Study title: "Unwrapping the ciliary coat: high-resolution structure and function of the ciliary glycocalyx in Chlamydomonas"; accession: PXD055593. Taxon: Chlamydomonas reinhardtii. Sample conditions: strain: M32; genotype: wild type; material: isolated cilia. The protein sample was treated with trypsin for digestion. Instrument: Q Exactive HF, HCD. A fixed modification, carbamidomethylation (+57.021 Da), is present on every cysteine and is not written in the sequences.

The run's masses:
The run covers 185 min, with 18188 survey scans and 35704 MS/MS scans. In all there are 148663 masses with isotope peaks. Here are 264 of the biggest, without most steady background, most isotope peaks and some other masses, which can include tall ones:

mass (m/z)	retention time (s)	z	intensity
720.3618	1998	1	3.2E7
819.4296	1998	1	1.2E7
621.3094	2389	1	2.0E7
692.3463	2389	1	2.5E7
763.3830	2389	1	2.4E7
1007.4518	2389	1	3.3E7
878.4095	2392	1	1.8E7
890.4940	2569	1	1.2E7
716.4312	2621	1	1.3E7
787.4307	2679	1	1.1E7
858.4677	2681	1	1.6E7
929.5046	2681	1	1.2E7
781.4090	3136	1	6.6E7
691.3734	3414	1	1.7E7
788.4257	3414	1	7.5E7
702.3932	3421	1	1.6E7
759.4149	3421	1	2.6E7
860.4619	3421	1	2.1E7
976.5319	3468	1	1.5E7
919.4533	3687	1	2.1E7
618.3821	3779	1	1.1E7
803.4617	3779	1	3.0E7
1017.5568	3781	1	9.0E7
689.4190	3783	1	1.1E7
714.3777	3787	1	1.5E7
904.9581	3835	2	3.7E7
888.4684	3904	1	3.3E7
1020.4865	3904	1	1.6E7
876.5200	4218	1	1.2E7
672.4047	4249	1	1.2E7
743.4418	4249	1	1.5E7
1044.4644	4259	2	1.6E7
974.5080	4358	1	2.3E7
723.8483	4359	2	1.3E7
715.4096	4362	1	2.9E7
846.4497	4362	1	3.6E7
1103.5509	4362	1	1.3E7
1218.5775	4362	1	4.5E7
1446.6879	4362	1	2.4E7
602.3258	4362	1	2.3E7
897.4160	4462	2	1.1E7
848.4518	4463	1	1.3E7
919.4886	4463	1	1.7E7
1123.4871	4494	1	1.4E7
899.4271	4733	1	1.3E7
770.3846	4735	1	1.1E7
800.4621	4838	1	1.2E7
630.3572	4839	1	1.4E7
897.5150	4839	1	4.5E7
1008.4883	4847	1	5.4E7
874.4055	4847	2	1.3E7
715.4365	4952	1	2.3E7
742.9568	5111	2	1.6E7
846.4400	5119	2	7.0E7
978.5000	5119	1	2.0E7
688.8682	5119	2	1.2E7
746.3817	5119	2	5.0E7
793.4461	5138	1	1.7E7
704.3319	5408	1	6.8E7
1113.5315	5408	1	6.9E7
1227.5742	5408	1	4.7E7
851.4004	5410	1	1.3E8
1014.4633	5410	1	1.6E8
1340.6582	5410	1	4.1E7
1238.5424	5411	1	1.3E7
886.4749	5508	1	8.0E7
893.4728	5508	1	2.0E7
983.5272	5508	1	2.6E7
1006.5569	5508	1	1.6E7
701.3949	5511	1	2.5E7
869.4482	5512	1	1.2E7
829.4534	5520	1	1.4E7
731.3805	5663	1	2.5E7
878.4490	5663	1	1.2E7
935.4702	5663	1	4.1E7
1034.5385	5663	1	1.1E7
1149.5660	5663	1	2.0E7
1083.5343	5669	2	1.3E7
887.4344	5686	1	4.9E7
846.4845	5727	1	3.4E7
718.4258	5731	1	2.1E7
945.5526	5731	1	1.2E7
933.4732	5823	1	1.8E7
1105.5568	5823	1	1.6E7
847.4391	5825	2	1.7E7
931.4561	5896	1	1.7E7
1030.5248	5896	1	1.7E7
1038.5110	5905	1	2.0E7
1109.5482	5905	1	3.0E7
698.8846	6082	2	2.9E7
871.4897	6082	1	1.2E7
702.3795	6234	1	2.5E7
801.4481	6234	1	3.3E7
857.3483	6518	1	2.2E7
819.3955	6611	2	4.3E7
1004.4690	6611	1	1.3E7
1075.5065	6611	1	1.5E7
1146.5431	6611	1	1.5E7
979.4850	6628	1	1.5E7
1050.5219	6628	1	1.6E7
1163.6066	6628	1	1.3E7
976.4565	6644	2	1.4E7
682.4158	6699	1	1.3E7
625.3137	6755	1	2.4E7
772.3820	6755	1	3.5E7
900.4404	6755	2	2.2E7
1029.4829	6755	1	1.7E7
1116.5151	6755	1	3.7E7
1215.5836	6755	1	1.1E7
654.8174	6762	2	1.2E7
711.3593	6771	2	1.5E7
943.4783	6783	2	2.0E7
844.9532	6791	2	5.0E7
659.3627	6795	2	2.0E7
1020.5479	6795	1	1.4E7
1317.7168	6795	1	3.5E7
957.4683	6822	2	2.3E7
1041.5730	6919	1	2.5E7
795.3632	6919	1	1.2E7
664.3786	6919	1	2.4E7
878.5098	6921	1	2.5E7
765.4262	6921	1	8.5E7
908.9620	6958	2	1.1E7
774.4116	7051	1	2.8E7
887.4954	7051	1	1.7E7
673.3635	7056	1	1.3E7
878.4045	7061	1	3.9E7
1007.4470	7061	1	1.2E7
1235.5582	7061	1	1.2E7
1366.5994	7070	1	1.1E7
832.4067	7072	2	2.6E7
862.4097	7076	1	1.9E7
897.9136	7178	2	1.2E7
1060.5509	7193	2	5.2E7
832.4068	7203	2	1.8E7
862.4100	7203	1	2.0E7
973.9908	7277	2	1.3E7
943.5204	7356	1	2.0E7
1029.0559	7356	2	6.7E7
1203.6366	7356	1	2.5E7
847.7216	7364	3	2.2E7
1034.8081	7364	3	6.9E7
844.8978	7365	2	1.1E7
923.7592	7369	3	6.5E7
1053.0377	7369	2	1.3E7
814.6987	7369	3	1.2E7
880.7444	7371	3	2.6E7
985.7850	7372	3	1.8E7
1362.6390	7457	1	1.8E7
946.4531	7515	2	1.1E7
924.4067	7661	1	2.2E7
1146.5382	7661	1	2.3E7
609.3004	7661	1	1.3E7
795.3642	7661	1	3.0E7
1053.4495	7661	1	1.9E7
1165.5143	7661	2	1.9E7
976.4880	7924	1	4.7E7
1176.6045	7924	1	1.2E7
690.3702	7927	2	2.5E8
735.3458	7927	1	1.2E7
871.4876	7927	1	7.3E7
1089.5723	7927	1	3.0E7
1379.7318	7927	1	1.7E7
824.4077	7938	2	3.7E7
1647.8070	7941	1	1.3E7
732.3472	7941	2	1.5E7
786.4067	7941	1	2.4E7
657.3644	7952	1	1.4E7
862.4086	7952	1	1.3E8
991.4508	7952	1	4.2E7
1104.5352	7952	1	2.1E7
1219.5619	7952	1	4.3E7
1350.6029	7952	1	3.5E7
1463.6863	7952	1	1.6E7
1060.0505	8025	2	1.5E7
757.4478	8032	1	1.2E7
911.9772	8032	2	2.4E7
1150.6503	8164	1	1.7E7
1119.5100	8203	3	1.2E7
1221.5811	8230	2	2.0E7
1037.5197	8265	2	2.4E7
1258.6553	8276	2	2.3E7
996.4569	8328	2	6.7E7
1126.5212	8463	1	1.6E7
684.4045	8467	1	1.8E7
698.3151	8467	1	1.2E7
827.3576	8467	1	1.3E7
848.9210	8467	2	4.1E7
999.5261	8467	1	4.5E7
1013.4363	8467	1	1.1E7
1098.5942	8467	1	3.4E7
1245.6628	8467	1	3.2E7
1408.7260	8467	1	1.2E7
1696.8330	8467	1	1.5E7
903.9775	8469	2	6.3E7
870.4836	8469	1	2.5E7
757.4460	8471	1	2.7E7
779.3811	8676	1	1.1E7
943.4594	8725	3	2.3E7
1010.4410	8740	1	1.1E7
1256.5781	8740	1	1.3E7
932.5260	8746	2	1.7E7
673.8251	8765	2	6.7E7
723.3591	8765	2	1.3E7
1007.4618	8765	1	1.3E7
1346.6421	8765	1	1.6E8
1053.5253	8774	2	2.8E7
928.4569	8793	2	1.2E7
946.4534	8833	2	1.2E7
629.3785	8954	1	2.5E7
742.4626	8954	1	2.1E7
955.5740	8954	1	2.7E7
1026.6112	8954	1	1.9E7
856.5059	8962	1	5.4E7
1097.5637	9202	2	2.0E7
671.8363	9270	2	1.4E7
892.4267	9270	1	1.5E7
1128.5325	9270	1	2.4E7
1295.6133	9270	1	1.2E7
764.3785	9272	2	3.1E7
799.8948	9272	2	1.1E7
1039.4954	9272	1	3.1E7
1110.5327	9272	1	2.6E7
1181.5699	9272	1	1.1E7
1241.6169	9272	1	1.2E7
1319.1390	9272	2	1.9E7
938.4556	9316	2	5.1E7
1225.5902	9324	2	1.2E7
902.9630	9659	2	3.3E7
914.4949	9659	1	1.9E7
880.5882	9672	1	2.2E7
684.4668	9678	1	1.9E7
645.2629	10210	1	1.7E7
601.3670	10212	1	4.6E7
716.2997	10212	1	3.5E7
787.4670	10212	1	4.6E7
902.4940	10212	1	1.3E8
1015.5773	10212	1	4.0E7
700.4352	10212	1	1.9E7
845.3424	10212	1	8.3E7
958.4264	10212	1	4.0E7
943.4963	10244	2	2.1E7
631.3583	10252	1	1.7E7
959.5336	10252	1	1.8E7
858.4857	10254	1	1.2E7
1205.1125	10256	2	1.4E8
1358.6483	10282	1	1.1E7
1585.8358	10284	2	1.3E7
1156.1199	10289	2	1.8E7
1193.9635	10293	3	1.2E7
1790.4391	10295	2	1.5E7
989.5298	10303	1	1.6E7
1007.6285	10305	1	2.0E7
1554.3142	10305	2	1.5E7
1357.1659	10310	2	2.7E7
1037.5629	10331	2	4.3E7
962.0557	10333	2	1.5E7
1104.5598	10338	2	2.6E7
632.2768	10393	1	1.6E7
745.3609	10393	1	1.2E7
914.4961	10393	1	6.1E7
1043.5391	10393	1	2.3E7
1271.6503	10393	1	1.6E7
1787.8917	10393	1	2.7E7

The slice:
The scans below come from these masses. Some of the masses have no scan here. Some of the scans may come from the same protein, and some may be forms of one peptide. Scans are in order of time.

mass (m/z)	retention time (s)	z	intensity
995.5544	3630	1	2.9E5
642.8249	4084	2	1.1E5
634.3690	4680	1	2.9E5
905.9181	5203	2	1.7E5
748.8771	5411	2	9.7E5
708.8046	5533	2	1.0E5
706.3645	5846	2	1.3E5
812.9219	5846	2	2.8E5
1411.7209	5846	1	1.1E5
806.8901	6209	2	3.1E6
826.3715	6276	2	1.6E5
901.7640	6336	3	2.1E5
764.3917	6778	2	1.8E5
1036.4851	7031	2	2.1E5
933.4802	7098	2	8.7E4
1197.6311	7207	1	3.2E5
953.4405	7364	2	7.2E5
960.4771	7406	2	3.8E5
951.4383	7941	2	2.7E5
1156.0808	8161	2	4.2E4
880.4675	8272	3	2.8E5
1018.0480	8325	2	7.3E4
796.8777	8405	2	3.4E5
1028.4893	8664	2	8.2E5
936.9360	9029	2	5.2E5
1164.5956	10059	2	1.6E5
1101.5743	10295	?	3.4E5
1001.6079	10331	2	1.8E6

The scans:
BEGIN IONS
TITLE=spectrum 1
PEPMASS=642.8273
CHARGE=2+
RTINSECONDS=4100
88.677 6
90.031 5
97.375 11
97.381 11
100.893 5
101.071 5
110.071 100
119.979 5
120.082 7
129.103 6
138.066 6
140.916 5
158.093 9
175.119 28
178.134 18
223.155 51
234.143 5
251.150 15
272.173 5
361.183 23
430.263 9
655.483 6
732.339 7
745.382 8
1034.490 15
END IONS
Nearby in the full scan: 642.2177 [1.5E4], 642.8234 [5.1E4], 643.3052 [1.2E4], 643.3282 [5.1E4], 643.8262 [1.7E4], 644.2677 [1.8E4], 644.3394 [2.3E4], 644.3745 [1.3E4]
Best candidate: HIASMGLVDGER [fairly high, 90%]
Identified fragments:
110.071  imm H
223.155  a2
175.119  y1
361.183  y3
251.150  b2
1034.490  y10
158.093  y1-NH3
745.382  y7

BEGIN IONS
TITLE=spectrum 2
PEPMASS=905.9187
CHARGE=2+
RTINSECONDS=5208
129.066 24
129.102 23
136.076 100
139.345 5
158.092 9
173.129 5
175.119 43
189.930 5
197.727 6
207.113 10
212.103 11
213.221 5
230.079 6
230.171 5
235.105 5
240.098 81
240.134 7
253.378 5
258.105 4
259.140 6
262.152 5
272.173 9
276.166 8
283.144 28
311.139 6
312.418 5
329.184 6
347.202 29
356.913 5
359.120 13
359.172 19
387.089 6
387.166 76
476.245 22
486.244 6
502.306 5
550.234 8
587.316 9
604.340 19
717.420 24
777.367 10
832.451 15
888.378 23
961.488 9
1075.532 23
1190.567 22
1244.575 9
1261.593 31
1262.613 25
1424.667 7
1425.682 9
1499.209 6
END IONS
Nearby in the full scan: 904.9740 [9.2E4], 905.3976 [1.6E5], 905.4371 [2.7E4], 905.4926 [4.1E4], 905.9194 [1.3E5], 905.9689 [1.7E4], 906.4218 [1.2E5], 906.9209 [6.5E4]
Best candidate: [-17.0265]-QQFYADNEDIKEATR [high, 99%]
Identified fragments:
136.076  imm Y
240.098  b2
387.166  b3
175.119  y1
1261.593  y11
347.202  y3
283.144  int(FY-CO)
717.420  y6
1075.532  y9
1190.567  y10
476.245  y4
604.340  y5
359.172  a3
832.451  y7
359.120  int(DNE)
212.103  a2
777.367  y13-H2O++
207.113  int(YA-CO)
158.092  y1-NH3
961.488  y8
1244.575  y11-NH3
1425.682  y12 iso1
587.316  y5-NH3
550.234  b4
276.166  y2
1424.667  y12
311.139  int(FY)
259.140  y2-NH3
230.079  int(DN)
329.184  int(KEA)
235.105  int(YA)

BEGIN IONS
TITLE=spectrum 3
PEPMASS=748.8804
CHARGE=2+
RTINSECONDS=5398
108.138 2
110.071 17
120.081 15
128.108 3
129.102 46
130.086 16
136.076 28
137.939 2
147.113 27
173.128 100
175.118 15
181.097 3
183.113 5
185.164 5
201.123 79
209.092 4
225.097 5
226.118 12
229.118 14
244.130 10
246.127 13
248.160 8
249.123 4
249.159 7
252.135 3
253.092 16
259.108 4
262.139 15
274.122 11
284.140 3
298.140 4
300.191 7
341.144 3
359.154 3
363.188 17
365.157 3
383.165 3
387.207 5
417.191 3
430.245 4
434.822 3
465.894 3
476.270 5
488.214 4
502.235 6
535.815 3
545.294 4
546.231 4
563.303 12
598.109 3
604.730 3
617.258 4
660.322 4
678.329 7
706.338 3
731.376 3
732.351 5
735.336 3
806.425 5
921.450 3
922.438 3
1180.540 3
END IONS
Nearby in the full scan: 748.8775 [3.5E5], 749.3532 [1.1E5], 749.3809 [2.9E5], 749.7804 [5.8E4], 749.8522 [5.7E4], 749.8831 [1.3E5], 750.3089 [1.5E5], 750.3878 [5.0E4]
Best candidate: SLVEFDKDSLTDK [high, 99%]
Identified fragments:
173.128  a2
201.123  b2
129.102  y1-H2O
147.113  y1
363.188  y3
130.086  y1-NH3
262.139  y2
120.081  imm F
229.118  int(VE)
563.303  y5
244.130  y2-H2O
678.329  y6
300.191  b3
502.235  b9-H2O++
476.270  y4
806.425  y7
183.113  b2-H2O
660.322  y6-H2O
545.294  y5-H2O
359.154  int(DKD)
921.450  y8
1180.540  y10-NH3

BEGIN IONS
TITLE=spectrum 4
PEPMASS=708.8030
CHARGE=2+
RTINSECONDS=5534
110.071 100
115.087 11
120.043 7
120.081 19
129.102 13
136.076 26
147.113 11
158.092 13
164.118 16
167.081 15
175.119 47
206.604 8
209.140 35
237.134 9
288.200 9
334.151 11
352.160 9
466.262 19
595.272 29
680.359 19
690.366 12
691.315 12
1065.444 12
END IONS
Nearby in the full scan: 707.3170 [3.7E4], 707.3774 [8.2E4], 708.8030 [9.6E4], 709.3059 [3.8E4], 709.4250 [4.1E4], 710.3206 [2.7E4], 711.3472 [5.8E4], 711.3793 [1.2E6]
Best candidate: HVDMPMTEWDR [low, 50%]
Identified fragments:
110.071  imm H
175.119  y1
209.140  a2
158.092  y1-NH3
1065.444  y8
334.151  b3-H2O
352.160  b3
237.134  b2

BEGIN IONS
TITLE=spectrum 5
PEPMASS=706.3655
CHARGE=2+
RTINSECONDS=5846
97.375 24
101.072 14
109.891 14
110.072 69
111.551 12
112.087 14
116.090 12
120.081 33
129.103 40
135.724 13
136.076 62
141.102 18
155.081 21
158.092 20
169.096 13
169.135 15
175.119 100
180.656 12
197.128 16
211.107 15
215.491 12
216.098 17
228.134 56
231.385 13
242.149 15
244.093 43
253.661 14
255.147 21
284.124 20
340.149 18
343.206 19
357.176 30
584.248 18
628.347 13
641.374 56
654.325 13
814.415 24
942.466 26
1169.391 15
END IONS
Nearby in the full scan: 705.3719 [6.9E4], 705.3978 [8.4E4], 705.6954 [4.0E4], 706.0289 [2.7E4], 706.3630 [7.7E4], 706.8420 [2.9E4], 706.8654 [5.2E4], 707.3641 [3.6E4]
Best candidate: INELQGEGEVAPR [high, 99%]
Identified fragments:
175.119  y1
228.134  b2
244.093  int(GEG)
357.176  b3
942.466  y9
814.415  y8
255.147  y2-NH3
158.092  y1-NH3
343.206  y3
340.149  b3-NH3
211.107  b2-NH3
101.072  imm Q
112.087  imm R-NH3
628.347  y6

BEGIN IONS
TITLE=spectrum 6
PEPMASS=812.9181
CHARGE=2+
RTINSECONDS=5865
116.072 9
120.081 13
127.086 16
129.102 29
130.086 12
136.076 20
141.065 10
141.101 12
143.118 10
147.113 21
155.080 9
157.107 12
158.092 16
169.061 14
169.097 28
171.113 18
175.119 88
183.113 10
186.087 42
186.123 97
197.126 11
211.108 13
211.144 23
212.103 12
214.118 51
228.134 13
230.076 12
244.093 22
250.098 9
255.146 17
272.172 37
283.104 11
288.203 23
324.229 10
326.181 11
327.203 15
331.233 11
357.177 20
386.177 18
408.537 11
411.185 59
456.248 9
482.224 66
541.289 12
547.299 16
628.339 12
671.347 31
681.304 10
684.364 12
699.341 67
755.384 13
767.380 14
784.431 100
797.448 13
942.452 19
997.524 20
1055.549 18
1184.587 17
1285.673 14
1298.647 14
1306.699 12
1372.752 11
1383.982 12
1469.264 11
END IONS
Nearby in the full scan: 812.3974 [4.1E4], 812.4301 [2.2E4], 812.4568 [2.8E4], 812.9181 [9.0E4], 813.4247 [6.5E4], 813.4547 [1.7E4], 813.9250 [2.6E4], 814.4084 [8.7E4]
Best candidate: NVINELQGEGEVAPR [high, 99%]
Identified fragments:
186.123  a2
175.119  y1
214.118  b2
272.172  y2
244.093  int(GEG)
357.177  int(INE)
1055.549  y10
255.146  y2-NH3
1184.587  y11
158.092  y1-NH3
327.203  b3
157.107  y1-H2O
628.339  y6
326.181  y3-NH3
456.248  int(VINE)

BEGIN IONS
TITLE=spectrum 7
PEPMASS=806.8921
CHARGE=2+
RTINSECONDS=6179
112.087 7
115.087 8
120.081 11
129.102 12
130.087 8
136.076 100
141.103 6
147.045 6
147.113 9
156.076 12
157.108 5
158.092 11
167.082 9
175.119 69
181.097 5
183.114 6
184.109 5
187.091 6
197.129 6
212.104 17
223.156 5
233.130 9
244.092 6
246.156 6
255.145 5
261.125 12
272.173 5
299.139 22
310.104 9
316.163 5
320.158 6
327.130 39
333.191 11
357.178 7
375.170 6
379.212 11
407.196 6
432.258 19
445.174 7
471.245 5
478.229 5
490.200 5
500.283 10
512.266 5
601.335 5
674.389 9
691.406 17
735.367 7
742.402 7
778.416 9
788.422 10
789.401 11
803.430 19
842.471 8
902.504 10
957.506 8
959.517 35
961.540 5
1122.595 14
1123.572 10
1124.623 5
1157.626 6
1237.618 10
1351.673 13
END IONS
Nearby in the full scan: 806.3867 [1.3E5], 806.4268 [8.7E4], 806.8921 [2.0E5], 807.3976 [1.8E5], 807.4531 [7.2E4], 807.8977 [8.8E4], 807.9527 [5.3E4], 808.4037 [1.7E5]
Best candidate: YPNDYGVELEVSAR picked at isotope +1 [fairly high, 90%]; else YYESIDQLTPVER [very low, 5%]
Another sequence also explains some of the peaks.
Identified fragments for the first candidate:
136.076  imm Y
175.119  y1
959.517  y9
432.258  y4
803.430  y7
212.104  int(PN)
1122.595  y10
1351.673  y12
261.125  b2
158.092  y1-NH3
333.191  y3
1237.618  y11
902.504  y8
674.389  y6
233.130  a2
112.087  imm R-NH3
375.170  b3
246.156  y2
316.163  y3-NH3
471.245  int(VELE)
184.109  int(PN-CO)
490.200  b4
157.108  y1-H2O

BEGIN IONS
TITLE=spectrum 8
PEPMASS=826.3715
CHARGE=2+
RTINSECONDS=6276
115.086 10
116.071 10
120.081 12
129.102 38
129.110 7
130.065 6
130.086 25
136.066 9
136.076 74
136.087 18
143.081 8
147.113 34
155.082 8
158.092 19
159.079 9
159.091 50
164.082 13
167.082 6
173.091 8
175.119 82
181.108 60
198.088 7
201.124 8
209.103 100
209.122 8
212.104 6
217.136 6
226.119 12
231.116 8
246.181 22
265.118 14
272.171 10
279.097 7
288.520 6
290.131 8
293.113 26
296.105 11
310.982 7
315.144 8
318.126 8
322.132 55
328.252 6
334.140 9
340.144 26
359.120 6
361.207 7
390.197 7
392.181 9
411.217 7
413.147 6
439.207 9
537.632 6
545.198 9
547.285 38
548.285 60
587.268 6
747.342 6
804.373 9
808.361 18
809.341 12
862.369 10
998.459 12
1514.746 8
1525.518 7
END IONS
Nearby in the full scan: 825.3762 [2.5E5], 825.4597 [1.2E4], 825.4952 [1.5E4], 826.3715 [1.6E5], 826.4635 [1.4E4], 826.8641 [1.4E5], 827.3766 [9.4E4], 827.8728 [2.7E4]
Best candidate: HAMVYEMWQDDVK [high, 99%]
Identified fragments:
209.103  b2
136.076  imm Y
181.108  a2
322.132  b3-H2O
159.091  imm W
129.102  y1-H2O
147.113  y1
293.113  int(YE)
340.144  b3
130.086  y1-NH3
246.181  y2
265.118  int(YE-CO)
545.198  int(WQDD)
439.207  b4
392.181  int(VYE)
290.131  int(MW-CO)
318.126  int(MW)
315.144  int(WQ)
231.116  int(MV)
361.207  y3
411.217  a4
587.268  y5-NH3
359.120  int(QDD)

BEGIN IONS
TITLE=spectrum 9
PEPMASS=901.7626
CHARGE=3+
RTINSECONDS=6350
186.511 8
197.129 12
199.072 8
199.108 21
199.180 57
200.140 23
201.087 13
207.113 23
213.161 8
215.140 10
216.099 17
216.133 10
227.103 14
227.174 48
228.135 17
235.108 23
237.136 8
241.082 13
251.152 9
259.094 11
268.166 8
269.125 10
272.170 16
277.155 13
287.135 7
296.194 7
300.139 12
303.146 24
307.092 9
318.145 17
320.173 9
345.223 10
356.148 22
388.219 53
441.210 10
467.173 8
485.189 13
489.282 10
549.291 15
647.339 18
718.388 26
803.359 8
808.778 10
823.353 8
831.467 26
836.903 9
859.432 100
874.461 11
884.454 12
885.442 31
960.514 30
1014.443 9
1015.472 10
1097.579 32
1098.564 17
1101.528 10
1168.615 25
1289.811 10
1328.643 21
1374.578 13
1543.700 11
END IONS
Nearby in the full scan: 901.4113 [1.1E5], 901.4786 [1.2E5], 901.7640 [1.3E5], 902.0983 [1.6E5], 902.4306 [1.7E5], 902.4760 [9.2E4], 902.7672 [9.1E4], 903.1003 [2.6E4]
Best candidate: LLYATNPEEESQCAHELASASQVR [high, 99%]
Identified fragments:
199.180  a2
227.174  b2
1097.579  y10
885.442  b8-NH3
960.514  y9
831.467  y8
718.388  y7
1168.615  y11
356.148  int(PEE)
1328.643  y12
647.339  y6
549.291  y10++
485.189  int(PEEE)
884.454  b8-H2O
1543.700  y14
489.282  y4
269.125  int(ATN-H2O)
1014.443  y18++
836.903  y15++
287.135  int(ATN)

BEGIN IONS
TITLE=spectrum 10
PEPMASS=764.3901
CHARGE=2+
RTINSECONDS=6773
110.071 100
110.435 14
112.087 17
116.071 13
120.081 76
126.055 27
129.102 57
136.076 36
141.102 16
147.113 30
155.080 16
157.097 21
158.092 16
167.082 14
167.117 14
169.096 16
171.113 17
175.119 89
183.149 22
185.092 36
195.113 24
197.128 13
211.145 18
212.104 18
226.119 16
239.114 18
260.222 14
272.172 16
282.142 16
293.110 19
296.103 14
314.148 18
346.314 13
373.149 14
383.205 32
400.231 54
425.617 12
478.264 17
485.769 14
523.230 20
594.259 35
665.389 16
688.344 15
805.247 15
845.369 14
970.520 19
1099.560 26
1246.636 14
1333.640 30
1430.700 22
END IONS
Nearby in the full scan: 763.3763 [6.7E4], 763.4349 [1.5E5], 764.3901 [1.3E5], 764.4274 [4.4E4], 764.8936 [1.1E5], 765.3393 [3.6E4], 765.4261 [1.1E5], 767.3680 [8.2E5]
Best candidate: PPSFEGFTHKPQR [high, 99%]
Identified fragments:
110.071  imm H
175.119  y1
120.081  imm F
400.231  y3
185.092  int(PS)
383.205  y3-NH3
1333.640  y11
1099.560  y9
195.113  b2
1430.700  y12
157.097  int(PS-CO)
970.520  y8
239.114  int(TH)
112.087  imm R-NH3
665.389  y5
226.119  int(PQ)
282.142  b3
158.092  y1-NH3
1246.636  y10
485.769  y8++
845.369  b8-H2O
167.082  int(PS-H2O)
167.117  a2

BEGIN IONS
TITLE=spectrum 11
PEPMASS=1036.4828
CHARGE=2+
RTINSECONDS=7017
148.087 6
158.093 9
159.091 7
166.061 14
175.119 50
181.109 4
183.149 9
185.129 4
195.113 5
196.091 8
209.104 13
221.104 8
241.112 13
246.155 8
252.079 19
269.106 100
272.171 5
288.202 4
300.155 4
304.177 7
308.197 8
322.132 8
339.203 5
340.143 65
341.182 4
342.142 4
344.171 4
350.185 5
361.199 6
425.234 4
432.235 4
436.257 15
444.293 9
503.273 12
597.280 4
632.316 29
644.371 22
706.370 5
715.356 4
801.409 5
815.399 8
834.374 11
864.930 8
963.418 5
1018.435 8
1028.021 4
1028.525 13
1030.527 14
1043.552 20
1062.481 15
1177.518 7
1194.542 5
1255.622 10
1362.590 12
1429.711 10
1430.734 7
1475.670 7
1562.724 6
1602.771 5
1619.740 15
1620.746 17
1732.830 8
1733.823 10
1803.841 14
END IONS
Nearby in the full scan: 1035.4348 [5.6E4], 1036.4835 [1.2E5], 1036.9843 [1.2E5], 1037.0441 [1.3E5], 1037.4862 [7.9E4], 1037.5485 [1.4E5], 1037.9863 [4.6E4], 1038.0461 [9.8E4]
Best candidate: MHALGSLANDVESDEAAWR [high, 99%]
Identified fragments:
269.106  b2
340.143  b3
175.119  y1
632.316  y5
1620.746  y15 iso1
1619.740  y15
1062.481  y9
1803.841  y17
209.104  int(HA)
241.112  a2
1362.590  y12
503.273  y4
834.374  y7
1733.823  y16 iso1
158.093  y1-NH3
322.132  b3-H2O
1732.830  y16
1177.518  y10
159.091  imm W
1475.670  y13
1562.724  y14
361.199  y2
963.418  y8
344.171  y2-NH3
432.235  y3
597.280  b6
185.129  int(AL)
181.109  int(HA-CO)

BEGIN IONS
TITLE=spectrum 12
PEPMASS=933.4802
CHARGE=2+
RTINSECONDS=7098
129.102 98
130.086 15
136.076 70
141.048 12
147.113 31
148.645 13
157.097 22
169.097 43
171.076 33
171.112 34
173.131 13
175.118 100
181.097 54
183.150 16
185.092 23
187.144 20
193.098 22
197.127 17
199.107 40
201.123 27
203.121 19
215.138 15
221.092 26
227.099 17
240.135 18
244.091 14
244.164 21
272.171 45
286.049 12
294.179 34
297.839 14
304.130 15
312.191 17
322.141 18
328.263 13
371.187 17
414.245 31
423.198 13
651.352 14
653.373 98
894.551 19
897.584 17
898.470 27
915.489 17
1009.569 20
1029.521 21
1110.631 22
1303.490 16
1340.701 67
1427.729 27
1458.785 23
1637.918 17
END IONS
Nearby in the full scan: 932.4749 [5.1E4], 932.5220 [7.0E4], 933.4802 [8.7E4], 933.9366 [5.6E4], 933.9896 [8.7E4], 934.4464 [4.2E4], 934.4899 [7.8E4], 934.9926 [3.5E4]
Best candidate: GYTSPSYTDLKPAAPAAR [fairly high, 90%]
Identified fragments:
175.118  y1
653.373  y7
136.076  imm Y
414.245  y4
221.092  b2
193.098  a2
1110.631  y11
1009.569  y10
894.551  y9
322.141  b3
240.135  int(PAA)
304.130  b3-H2O

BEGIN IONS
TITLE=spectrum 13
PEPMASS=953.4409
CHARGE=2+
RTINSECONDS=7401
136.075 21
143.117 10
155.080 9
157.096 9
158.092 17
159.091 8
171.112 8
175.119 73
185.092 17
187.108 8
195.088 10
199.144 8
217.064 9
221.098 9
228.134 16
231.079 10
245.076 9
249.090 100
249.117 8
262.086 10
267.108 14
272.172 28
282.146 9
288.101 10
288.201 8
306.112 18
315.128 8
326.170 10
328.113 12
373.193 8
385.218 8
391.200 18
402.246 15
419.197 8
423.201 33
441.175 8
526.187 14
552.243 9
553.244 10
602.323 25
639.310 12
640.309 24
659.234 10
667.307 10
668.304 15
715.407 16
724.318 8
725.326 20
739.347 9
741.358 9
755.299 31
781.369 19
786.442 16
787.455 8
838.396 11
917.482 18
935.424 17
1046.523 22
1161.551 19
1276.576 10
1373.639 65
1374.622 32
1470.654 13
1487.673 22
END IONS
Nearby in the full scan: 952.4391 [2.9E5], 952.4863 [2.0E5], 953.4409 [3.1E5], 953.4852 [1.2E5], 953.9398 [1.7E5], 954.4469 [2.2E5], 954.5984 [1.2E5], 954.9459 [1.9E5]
Best candidate: M[+15.9949]TGINPDDEMAIAENLR [high, 99%]
Identified fragments:
249.090  b2
175.119  y1
1373.639  y12
602.323  y5
1046.523  y9
1487.673  y13
1161.551  y10
391.200  a4
917.482  y8
306.112  b3
185.092  b2-CH4SO
158.092  y1-NH3
786.442  y7
228.134  int(IN)
715.407  y6
402.246  y3
1470.654  y13-NH3
328.113  int(PDD)
659.234  int(PDDEMA)
288.101  b3-H2O
1276.576  y11
231.079  b2-H2O
143.117  int(GI-CO)
221.098  a2
245.076  int(DE)
171.112  int(GI)
419.197  b4
288.201  y2
385.218  y3-NH3
315.128  int(AEN)

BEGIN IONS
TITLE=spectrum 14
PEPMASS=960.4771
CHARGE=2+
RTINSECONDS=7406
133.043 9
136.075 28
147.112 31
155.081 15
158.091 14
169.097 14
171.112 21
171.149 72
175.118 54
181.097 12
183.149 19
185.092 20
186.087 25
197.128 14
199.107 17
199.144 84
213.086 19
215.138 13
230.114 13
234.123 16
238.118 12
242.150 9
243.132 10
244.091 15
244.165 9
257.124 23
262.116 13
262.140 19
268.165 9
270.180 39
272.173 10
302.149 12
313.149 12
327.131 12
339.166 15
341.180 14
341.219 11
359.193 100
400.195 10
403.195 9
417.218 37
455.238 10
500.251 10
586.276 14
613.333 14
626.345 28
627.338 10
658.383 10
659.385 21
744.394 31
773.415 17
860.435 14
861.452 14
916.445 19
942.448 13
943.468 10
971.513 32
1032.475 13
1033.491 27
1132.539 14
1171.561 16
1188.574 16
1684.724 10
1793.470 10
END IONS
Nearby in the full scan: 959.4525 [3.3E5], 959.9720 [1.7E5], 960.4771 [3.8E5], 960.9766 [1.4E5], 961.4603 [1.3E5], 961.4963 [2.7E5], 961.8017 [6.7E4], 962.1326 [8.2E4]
Best candidate: VVAANFEGCPTFGPLPDK picked at isotope +1 [fairly high, 90%]; else VVAAN[+0.9840]FEGCPTFGPLPDK [very low, 5%]
Either deamidation, or the instrument picked a heavier isotope.
Identified fragments for the first candidate:
359.193  y3
199.144  b2
171.149  a2
270.180  b3
971.513  y9
147.112  y1
626.345  y6
257.124  int(AAN)
262.140  y2
773.415  y7
1171.561  y11-NH3
1188.574  y11
613.333  int(PTFGPL)
341.180  y3-H2O
586.276  y11-NH3++
302.149  int(FGP)
341.219  b4
500.251  int(PTFGP)
268.165  int(GPL)
133.043  imm C(cam)
403.195  int(PTFG)
242.150  int(VAA)

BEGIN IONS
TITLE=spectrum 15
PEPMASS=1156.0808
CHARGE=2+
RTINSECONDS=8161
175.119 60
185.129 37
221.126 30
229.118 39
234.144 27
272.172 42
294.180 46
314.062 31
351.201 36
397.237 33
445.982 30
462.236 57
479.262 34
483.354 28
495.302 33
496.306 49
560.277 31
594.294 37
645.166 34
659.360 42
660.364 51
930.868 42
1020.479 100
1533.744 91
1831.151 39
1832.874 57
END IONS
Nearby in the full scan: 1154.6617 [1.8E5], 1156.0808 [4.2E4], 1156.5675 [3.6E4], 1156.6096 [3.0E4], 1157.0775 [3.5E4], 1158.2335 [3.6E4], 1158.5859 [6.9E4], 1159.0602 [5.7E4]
Best candidate: VRYPQFNDVVEADLADQGFK [fairly high, 90%]
Identified fragments:
1020.479  b8
1533.744  b13
462.236  y4-NH3
1832.874  b16
294.180  y2
229.118  int(VE)
594.294  y5
185.129  int(LA)
351.201  y3
479.262  y4

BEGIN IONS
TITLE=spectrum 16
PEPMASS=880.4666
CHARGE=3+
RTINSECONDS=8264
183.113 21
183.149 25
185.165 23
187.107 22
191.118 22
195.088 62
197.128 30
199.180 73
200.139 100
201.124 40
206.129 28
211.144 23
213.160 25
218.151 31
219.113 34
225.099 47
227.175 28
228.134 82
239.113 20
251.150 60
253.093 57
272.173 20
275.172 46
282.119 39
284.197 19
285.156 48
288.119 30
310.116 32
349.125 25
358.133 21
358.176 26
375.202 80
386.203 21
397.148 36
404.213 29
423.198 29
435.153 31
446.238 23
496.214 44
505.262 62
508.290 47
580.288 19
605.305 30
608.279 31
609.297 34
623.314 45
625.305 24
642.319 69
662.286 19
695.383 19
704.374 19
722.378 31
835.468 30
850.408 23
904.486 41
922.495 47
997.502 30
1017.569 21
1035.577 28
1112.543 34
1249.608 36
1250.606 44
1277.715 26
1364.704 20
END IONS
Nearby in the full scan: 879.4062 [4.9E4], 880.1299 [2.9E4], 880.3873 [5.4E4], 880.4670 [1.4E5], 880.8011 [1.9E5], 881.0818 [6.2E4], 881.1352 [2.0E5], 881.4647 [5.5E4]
Best candidate: LLDGHSVISLLELHDNQIHTEGAK [high, 99%]
Identified fragments:
200.139  y2-H2O
199.180  a2
642.319  y6
505.262  y5
922.495  b9
275.172  y3
623.314  b6
1250.606  y11 iso1
904.486  b9-H2O
201.124  y2-NH3
282.119  int(GHS)
1249.608  y11
397.148  int(DGHS)
1112.543  y10
310.116  int(DGH)
722.378  b7
218.151  y2
835.468  b8
997.502  y9
288.119  int(TEG)
605.305  b6-H2O
404.213  y4
423.198  int(LDGH)
227.175  b2
1035.577  b10
1277.715  b12
625.305  y11++
358.133  int(DNQ)
386.203  y4-H2O
1017.569  b10-H2O
704.374  b7-H2O

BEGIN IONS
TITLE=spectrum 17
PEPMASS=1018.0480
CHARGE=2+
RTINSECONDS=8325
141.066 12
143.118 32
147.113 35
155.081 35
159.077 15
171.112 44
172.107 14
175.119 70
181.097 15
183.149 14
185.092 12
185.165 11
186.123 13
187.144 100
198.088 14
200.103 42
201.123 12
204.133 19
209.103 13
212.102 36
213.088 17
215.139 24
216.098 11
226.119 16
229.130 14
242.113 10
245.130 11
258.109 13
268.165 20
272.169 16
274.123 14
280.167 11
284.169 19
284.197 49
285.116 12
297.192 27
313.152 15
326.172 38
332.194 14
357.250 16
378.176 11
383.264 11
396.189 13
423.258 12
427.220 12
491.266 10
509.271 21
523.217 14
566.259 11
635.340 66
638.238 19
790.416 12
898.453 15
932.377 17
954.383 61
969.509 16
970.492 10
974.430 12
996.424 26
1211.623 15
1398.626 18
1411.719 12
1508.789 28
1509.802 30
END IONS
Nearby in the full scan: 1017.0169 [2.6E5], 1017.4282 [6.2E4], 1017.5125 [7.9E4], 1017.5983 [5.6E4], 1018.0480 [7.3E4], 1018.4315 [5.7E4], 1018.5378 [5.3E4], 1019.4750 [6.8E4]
Best candidate: TTGPGLPTVELASGLDELHK [fairly high, 90%]
Identified fragments:
147.113  y1
1509.802  b16
1508.789  y14
509.271  b6-H2O
284.169  y2
969.509  y9
1211.623  y11
898.453  y8
396.189  b5-H2O
185.092  b2-H2O
1411.719  y13
242.113  b3-H2O

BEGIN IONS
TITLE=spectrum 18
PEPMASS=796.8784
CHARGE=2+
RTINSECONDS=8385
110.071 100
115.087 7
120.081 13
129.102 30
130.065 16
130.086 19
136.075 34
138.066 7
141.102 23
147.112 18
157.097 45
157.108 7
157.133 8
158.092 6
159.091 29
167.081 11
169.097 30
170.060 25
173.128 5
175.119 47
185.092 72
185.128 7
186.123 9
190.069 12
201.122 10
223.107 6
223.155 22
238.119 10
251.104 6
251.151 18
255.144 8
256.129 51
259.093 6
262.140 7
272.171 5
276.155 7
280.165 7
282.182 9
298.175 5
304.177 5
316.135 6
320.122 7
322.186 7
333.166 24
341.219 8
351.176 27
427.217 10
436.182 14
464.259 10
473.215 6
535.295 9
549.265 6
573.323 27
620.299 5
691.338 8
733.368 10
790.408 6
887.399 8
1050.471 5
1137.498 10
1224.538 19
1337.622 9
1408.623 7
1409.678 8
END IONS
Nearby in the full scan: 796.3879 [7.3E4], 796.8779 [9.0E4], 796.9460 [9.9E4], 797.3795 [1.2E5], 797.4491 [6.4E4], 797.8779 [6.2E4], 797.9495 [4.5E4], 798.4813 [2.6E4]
Best candidate: SPALSSYYSFWER [high, 99%]
Identified fragments:
185.092  b2
256.129  b3
175.119  y1
157.097  a2
136.075  imm Y
159.091  imm W
1224.538  y9
120.081  imm F
167.081  b2-H2O
1137.498  y8
238.119  b3-H2O
282.182  int(PAL)
1337.622  y10
887.399  y6
157.108  y1-H2O
158.092  y1-NH3
473.215  y3-NH3
1050.471  y7

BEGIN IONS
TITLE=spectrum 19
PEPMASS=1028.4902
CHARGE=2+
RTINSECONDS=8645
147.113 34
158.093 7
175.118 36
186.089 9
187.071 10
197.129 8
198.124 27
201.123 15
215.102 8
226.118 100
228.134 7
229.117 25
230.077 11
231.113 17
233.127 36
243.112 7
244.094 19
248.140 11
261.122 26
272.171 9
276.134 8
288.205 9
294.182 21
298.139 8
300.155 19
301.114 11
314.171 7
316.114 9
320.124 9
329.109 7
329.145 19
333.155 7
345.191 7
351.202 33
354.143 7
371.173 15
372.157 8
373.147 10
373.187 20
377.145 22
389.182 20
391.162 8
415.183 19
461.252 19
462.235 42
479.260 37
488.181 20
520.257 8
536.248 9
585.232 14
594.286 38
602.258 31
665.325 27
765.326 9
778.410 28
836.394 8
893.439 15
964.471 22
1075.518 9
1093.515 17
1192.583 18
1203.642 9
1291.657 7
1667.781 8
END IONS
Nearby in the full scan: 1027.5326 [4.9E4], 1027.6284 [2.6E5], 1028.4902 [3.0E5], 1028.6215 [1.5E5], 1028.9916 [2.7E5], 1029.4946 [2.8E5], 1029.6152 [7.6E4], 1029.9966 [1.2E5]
Against scan 15, this peptide measures about 255.18 Da lighter. Shared peaks include that scan's y2, y3, y4 and y5.
Best candidate: YPQFNDVVEADLADQGFK [high, 99%]
Identified fragments:
226.118  int(PQ)
462.235  y4-NH3
594.286  y5
479.260  y4
233.127  a2
147.113  y1
351.202  y3
602.258  int(PQFND)
778.410  y7
665.325  y6
198.124  int(PQ-CO)
261.122  b2
229.117  int(VE)
377.145  int(FND)
964.471  y9
294.182  y2
389.182  b3
373.187  int(PQF)
461.252  y4-H2O
300.155  int(VEA)
244.094  int(DQ)
329.145  int(NDV)
415.183  int(VEAD)
1192.583  y11
1093.515  y10
371.173  b3-H2O
893.439  y8
201.123  int(VE-CO)
301.114  int(DQG)
248.140  int(QF-CO)
230.077  int(ND)
187.071  int(AD)
316.114  int(EAD)
536.248  b4
765.326  b6
186.089  int(QG)
1075.518  y10-H2O
1667.781  y15
276.134  int(QF)
215.102  int(DV)
372.157  b3-NH3
243.112  b2-H2O
1291.657  y12
158.093  int(QG-CO)
314.171  int(DVV)
333.155  int(QGF)

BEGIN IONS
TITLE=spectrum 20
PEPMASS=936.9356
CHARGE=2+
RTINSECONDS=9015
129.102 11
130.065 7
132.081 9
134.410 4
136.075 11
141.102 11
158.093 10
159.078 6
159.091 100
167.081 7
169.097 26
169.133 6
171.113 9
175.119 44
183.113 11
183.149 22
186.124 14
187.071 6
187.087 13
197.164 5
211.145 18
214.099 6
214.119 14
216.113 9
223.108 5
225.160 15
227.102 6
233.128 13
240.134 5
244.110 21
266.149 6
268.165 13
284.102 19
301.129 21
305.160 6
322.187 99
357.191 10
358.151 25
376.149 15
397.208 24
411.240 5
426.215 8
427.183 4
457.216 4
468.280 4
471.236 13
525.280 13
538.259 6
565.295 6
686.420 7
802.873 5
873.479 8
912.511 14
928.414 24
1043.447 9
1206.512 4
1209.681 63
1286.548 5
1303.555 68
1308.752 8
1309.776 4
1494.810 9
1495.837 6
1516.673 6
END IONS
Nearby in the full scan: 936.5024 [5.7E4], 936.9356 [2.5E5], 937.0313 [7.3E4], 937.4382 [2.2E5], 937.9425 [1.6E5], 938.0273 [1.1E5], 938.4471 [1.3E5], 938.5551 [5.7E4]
Best candidate: LGWNVPYDFNETDFR [high, 99%]
Identified fragments:
159.091  imm W
322.187  y2
1303.555  y10
175.119  y1
358.151  int(GWN)
928.414  y7
244.110  int(GW)
301.129  int(WN)
376.149  int(PYD)
214.119  int(NV)
186.124  int(NV-CO)
471.236  b4
136.075  imm Y
357.191  b3
158.093  y1-NH3
1043.447  y8
171.113  b2
216.113  int(GW-CO)
538.259  y4
305.160  y2-NH3
1516.673  y12
1206.512  y9
457.216  int(GWNV)

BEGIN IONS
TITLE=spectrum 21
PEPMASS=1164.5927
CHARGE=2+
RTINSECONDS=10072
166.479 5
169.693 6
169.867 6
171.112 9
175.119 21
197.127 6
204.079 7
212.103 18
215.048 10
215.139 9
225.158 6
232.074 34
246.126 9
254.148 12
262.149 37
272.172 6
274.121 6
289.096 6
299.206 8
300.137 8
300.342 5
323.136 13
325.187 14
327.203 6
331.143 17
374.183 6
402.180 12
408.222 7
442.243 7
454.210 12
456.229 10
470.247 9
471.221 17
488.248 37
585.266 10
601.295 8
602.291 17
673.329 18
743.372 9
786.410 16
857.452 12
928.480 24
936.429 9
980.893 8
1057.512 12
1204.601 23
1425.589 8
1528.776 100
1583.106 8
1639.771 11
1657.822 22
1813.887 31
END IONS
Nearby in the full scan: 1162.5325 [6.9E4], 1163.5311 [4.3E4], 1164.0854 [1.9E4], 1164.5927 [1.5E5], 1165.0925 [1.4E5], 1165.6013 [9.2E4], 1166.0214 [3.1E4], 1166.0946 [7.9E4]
Best candidate: ACLGLGVEPNLFEAAIANPESR [high, 99%]
Identified fragments:
1528.776  y14
488.248  y4
262.149  y2
232.074  b2
1813.887  y17
928.480  y9
1204.601  y11
1657.822  y15
175.119  y1
673.329  y6
212.103  int(PN)
602.291  y5
471.221  y4-NH3
331.143  int(CLG)
786.410  y7
325.187  int(PNL)
857.452  y8
1057.512  y10
402.180  b4
585.266  y5-NH3
171.112  int(LG)
246.126  int(CL-CO)
601.295  int(PNLFE)
204.079  a2
374.183  a4
327.203  int(GLGV)
274.121  int(CL)

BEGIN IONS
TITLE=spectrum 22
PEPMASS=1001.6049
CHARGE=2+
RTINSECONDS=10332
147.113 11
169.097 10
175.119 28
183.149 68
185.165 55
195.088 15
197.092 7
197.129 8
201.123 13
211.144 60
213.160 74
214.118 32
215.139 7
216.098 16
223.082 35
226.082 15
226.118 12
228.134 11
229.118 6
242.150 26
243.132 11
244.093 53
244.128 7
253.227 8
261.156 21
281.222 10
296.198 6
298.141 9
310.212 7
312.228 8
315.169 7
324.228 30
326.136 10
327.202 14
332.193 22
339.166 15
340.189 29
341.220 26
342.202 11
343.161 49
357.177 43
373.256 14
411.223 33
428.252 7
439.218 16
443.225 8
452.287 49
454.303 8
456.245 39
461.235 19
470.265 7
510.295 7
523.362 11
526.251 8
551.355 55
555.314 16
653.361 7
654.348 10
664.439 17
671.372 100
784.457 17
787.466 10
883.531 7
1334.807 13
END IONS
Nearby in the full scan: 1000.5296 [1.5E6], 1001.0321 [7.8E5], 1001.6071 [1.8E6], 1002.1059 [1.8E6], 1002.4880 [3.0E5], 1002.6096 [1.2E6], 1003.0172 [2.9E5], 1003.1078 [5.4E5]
Best candidate: VLVNELPILQVIPIEANK [high, 99%]
Identified fragments:
671.372  y6
213.160  b2
551.355  int(PILQV)
185.165  a2
452.287  int(PILQ)
343.161  int(VNE)
357.177  int(NEL)
456.245  int(LVNE)
411.223  int(PIEA)
324.228  int(LPI)
340.189  int(ELP)
341.220  int(LQV)
332.193  y3
261.156  y2
461.235  y4
664.439  int(PILQVI)
784.457  y7
555.314  b5
339.166  int(NEL-H2O)
327.202  int(LVN)
1334.807  y12
147.113  y1
654.348  y6-NH3
312.228  b3
443.225  y4-H2O
454.303  int(ILQV)
244.128  y2-NH3
315.169  y3-NH3
883.531  y8
653.361  y6-H2O
310.212  int(VIP)

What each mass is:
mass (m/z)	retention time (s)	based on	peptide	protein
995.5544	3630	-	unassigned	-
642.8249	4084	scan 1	HIASMGLVDGER	DHC1
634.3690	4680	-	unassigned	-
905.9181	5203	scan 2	[-17.0265]-QQFYADNEDIKEATR	DHC1
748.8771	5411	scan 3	SLVEFDKDSLTDK	DHC1
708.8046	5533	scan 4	HVDMPMTEWDR (uncertain)	Uncharacterized protein (A0A2K3D8K9), if the peptide is right
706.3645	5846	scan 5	INELQGEGEVAPR	DHC1
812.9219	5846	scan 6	NVINELQGEGEVAPR	DHC1
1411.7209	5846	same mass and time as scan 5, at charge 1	INELQGEGEVAPR	DHC1
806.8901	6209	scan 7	YPNDYGVELEVSAR picked at isotope +1	Uncharacterized protein (A8HRH3)
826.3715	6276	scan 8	HAMVYEMWQDDVK	DHC1
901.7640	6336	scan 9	LLYATNPEEESQCAHELASASQVR	DHC1
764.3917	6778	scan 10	PPSFEGFTHKPQR	Uncharacterized protein (A0A2K3CUY1)
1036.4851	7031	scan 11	MHALGSLANDVESDEAAWR	DHC1
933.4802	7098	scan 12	GYTSPSYTDLKPAAPAAR	Uncharacterized protein (A0A2K3CUY1)
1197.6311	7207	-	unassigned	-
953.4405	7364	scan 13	M[+15.9949]TGINPDDEMAIAENLR	Flagellar associated protein (A0A2K3E7N9)
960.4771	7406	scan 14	VVAANFEGCPTFGPLPDK picked at isotope +1	Flagellar associated protein (A0A2K3E7N9)
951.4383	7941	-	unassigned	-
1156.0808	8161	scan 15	VRYPQFNDVVEADLADQGFK	DHC1
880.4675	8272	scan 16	LLDGHSVISLLELHDNQIHTEGAK	Flagellar associated protein (A0A2K3E7N9)
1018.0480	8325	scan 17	TTGPGLPTVELASGLDELHK	DHC1
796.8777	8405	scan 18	SPALSSYYSFWER	DHC1
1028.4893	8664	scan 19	YPQFNDVVEADLADQGFK	DHC1
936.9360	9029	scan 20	LGWNVPYDFNETDFR	DHC1
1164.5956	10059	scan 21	ACLGLGVEPNLFEAAIANPESR	DHC1
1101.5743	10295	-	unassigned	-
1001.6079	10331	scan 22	VLVNELPILQVIPIEANK	DHC1

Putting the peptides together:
- Scans 1, 2, 3, 5, 6, 8, 9, 11, 15, 17, 18, 19, 20, 21 and 22: 15 peptides of Dynein-1-alpha heavy chain, flagellar inner arm I1 complex (DHC1, Q9SMH3). These scans cover residues 12-33, 603-617, 967-979, 1261-1284, 1332-1351, 2194-2213, 2505-2516, 2871-2885, 3337-3349, 3514-3526, 3938-3956, 4194-4208 and 4555-4572 of its 4625 residues.
- Scans 10 and 12: 2 peptides of Uncharacterized protein (CHLRE_16g682850v5, A0A2K3CUY1). These scans cover residues 33-50 and 203-215 of its 864 residues.
- Scans 13, 14 and 16: 3 peptides of Flagellar associated protein (CHLRE_01g045350v5, A0A2K3E7N9). These scans cover residues 17-34, 234-257 and 360-376 of its 390 residues.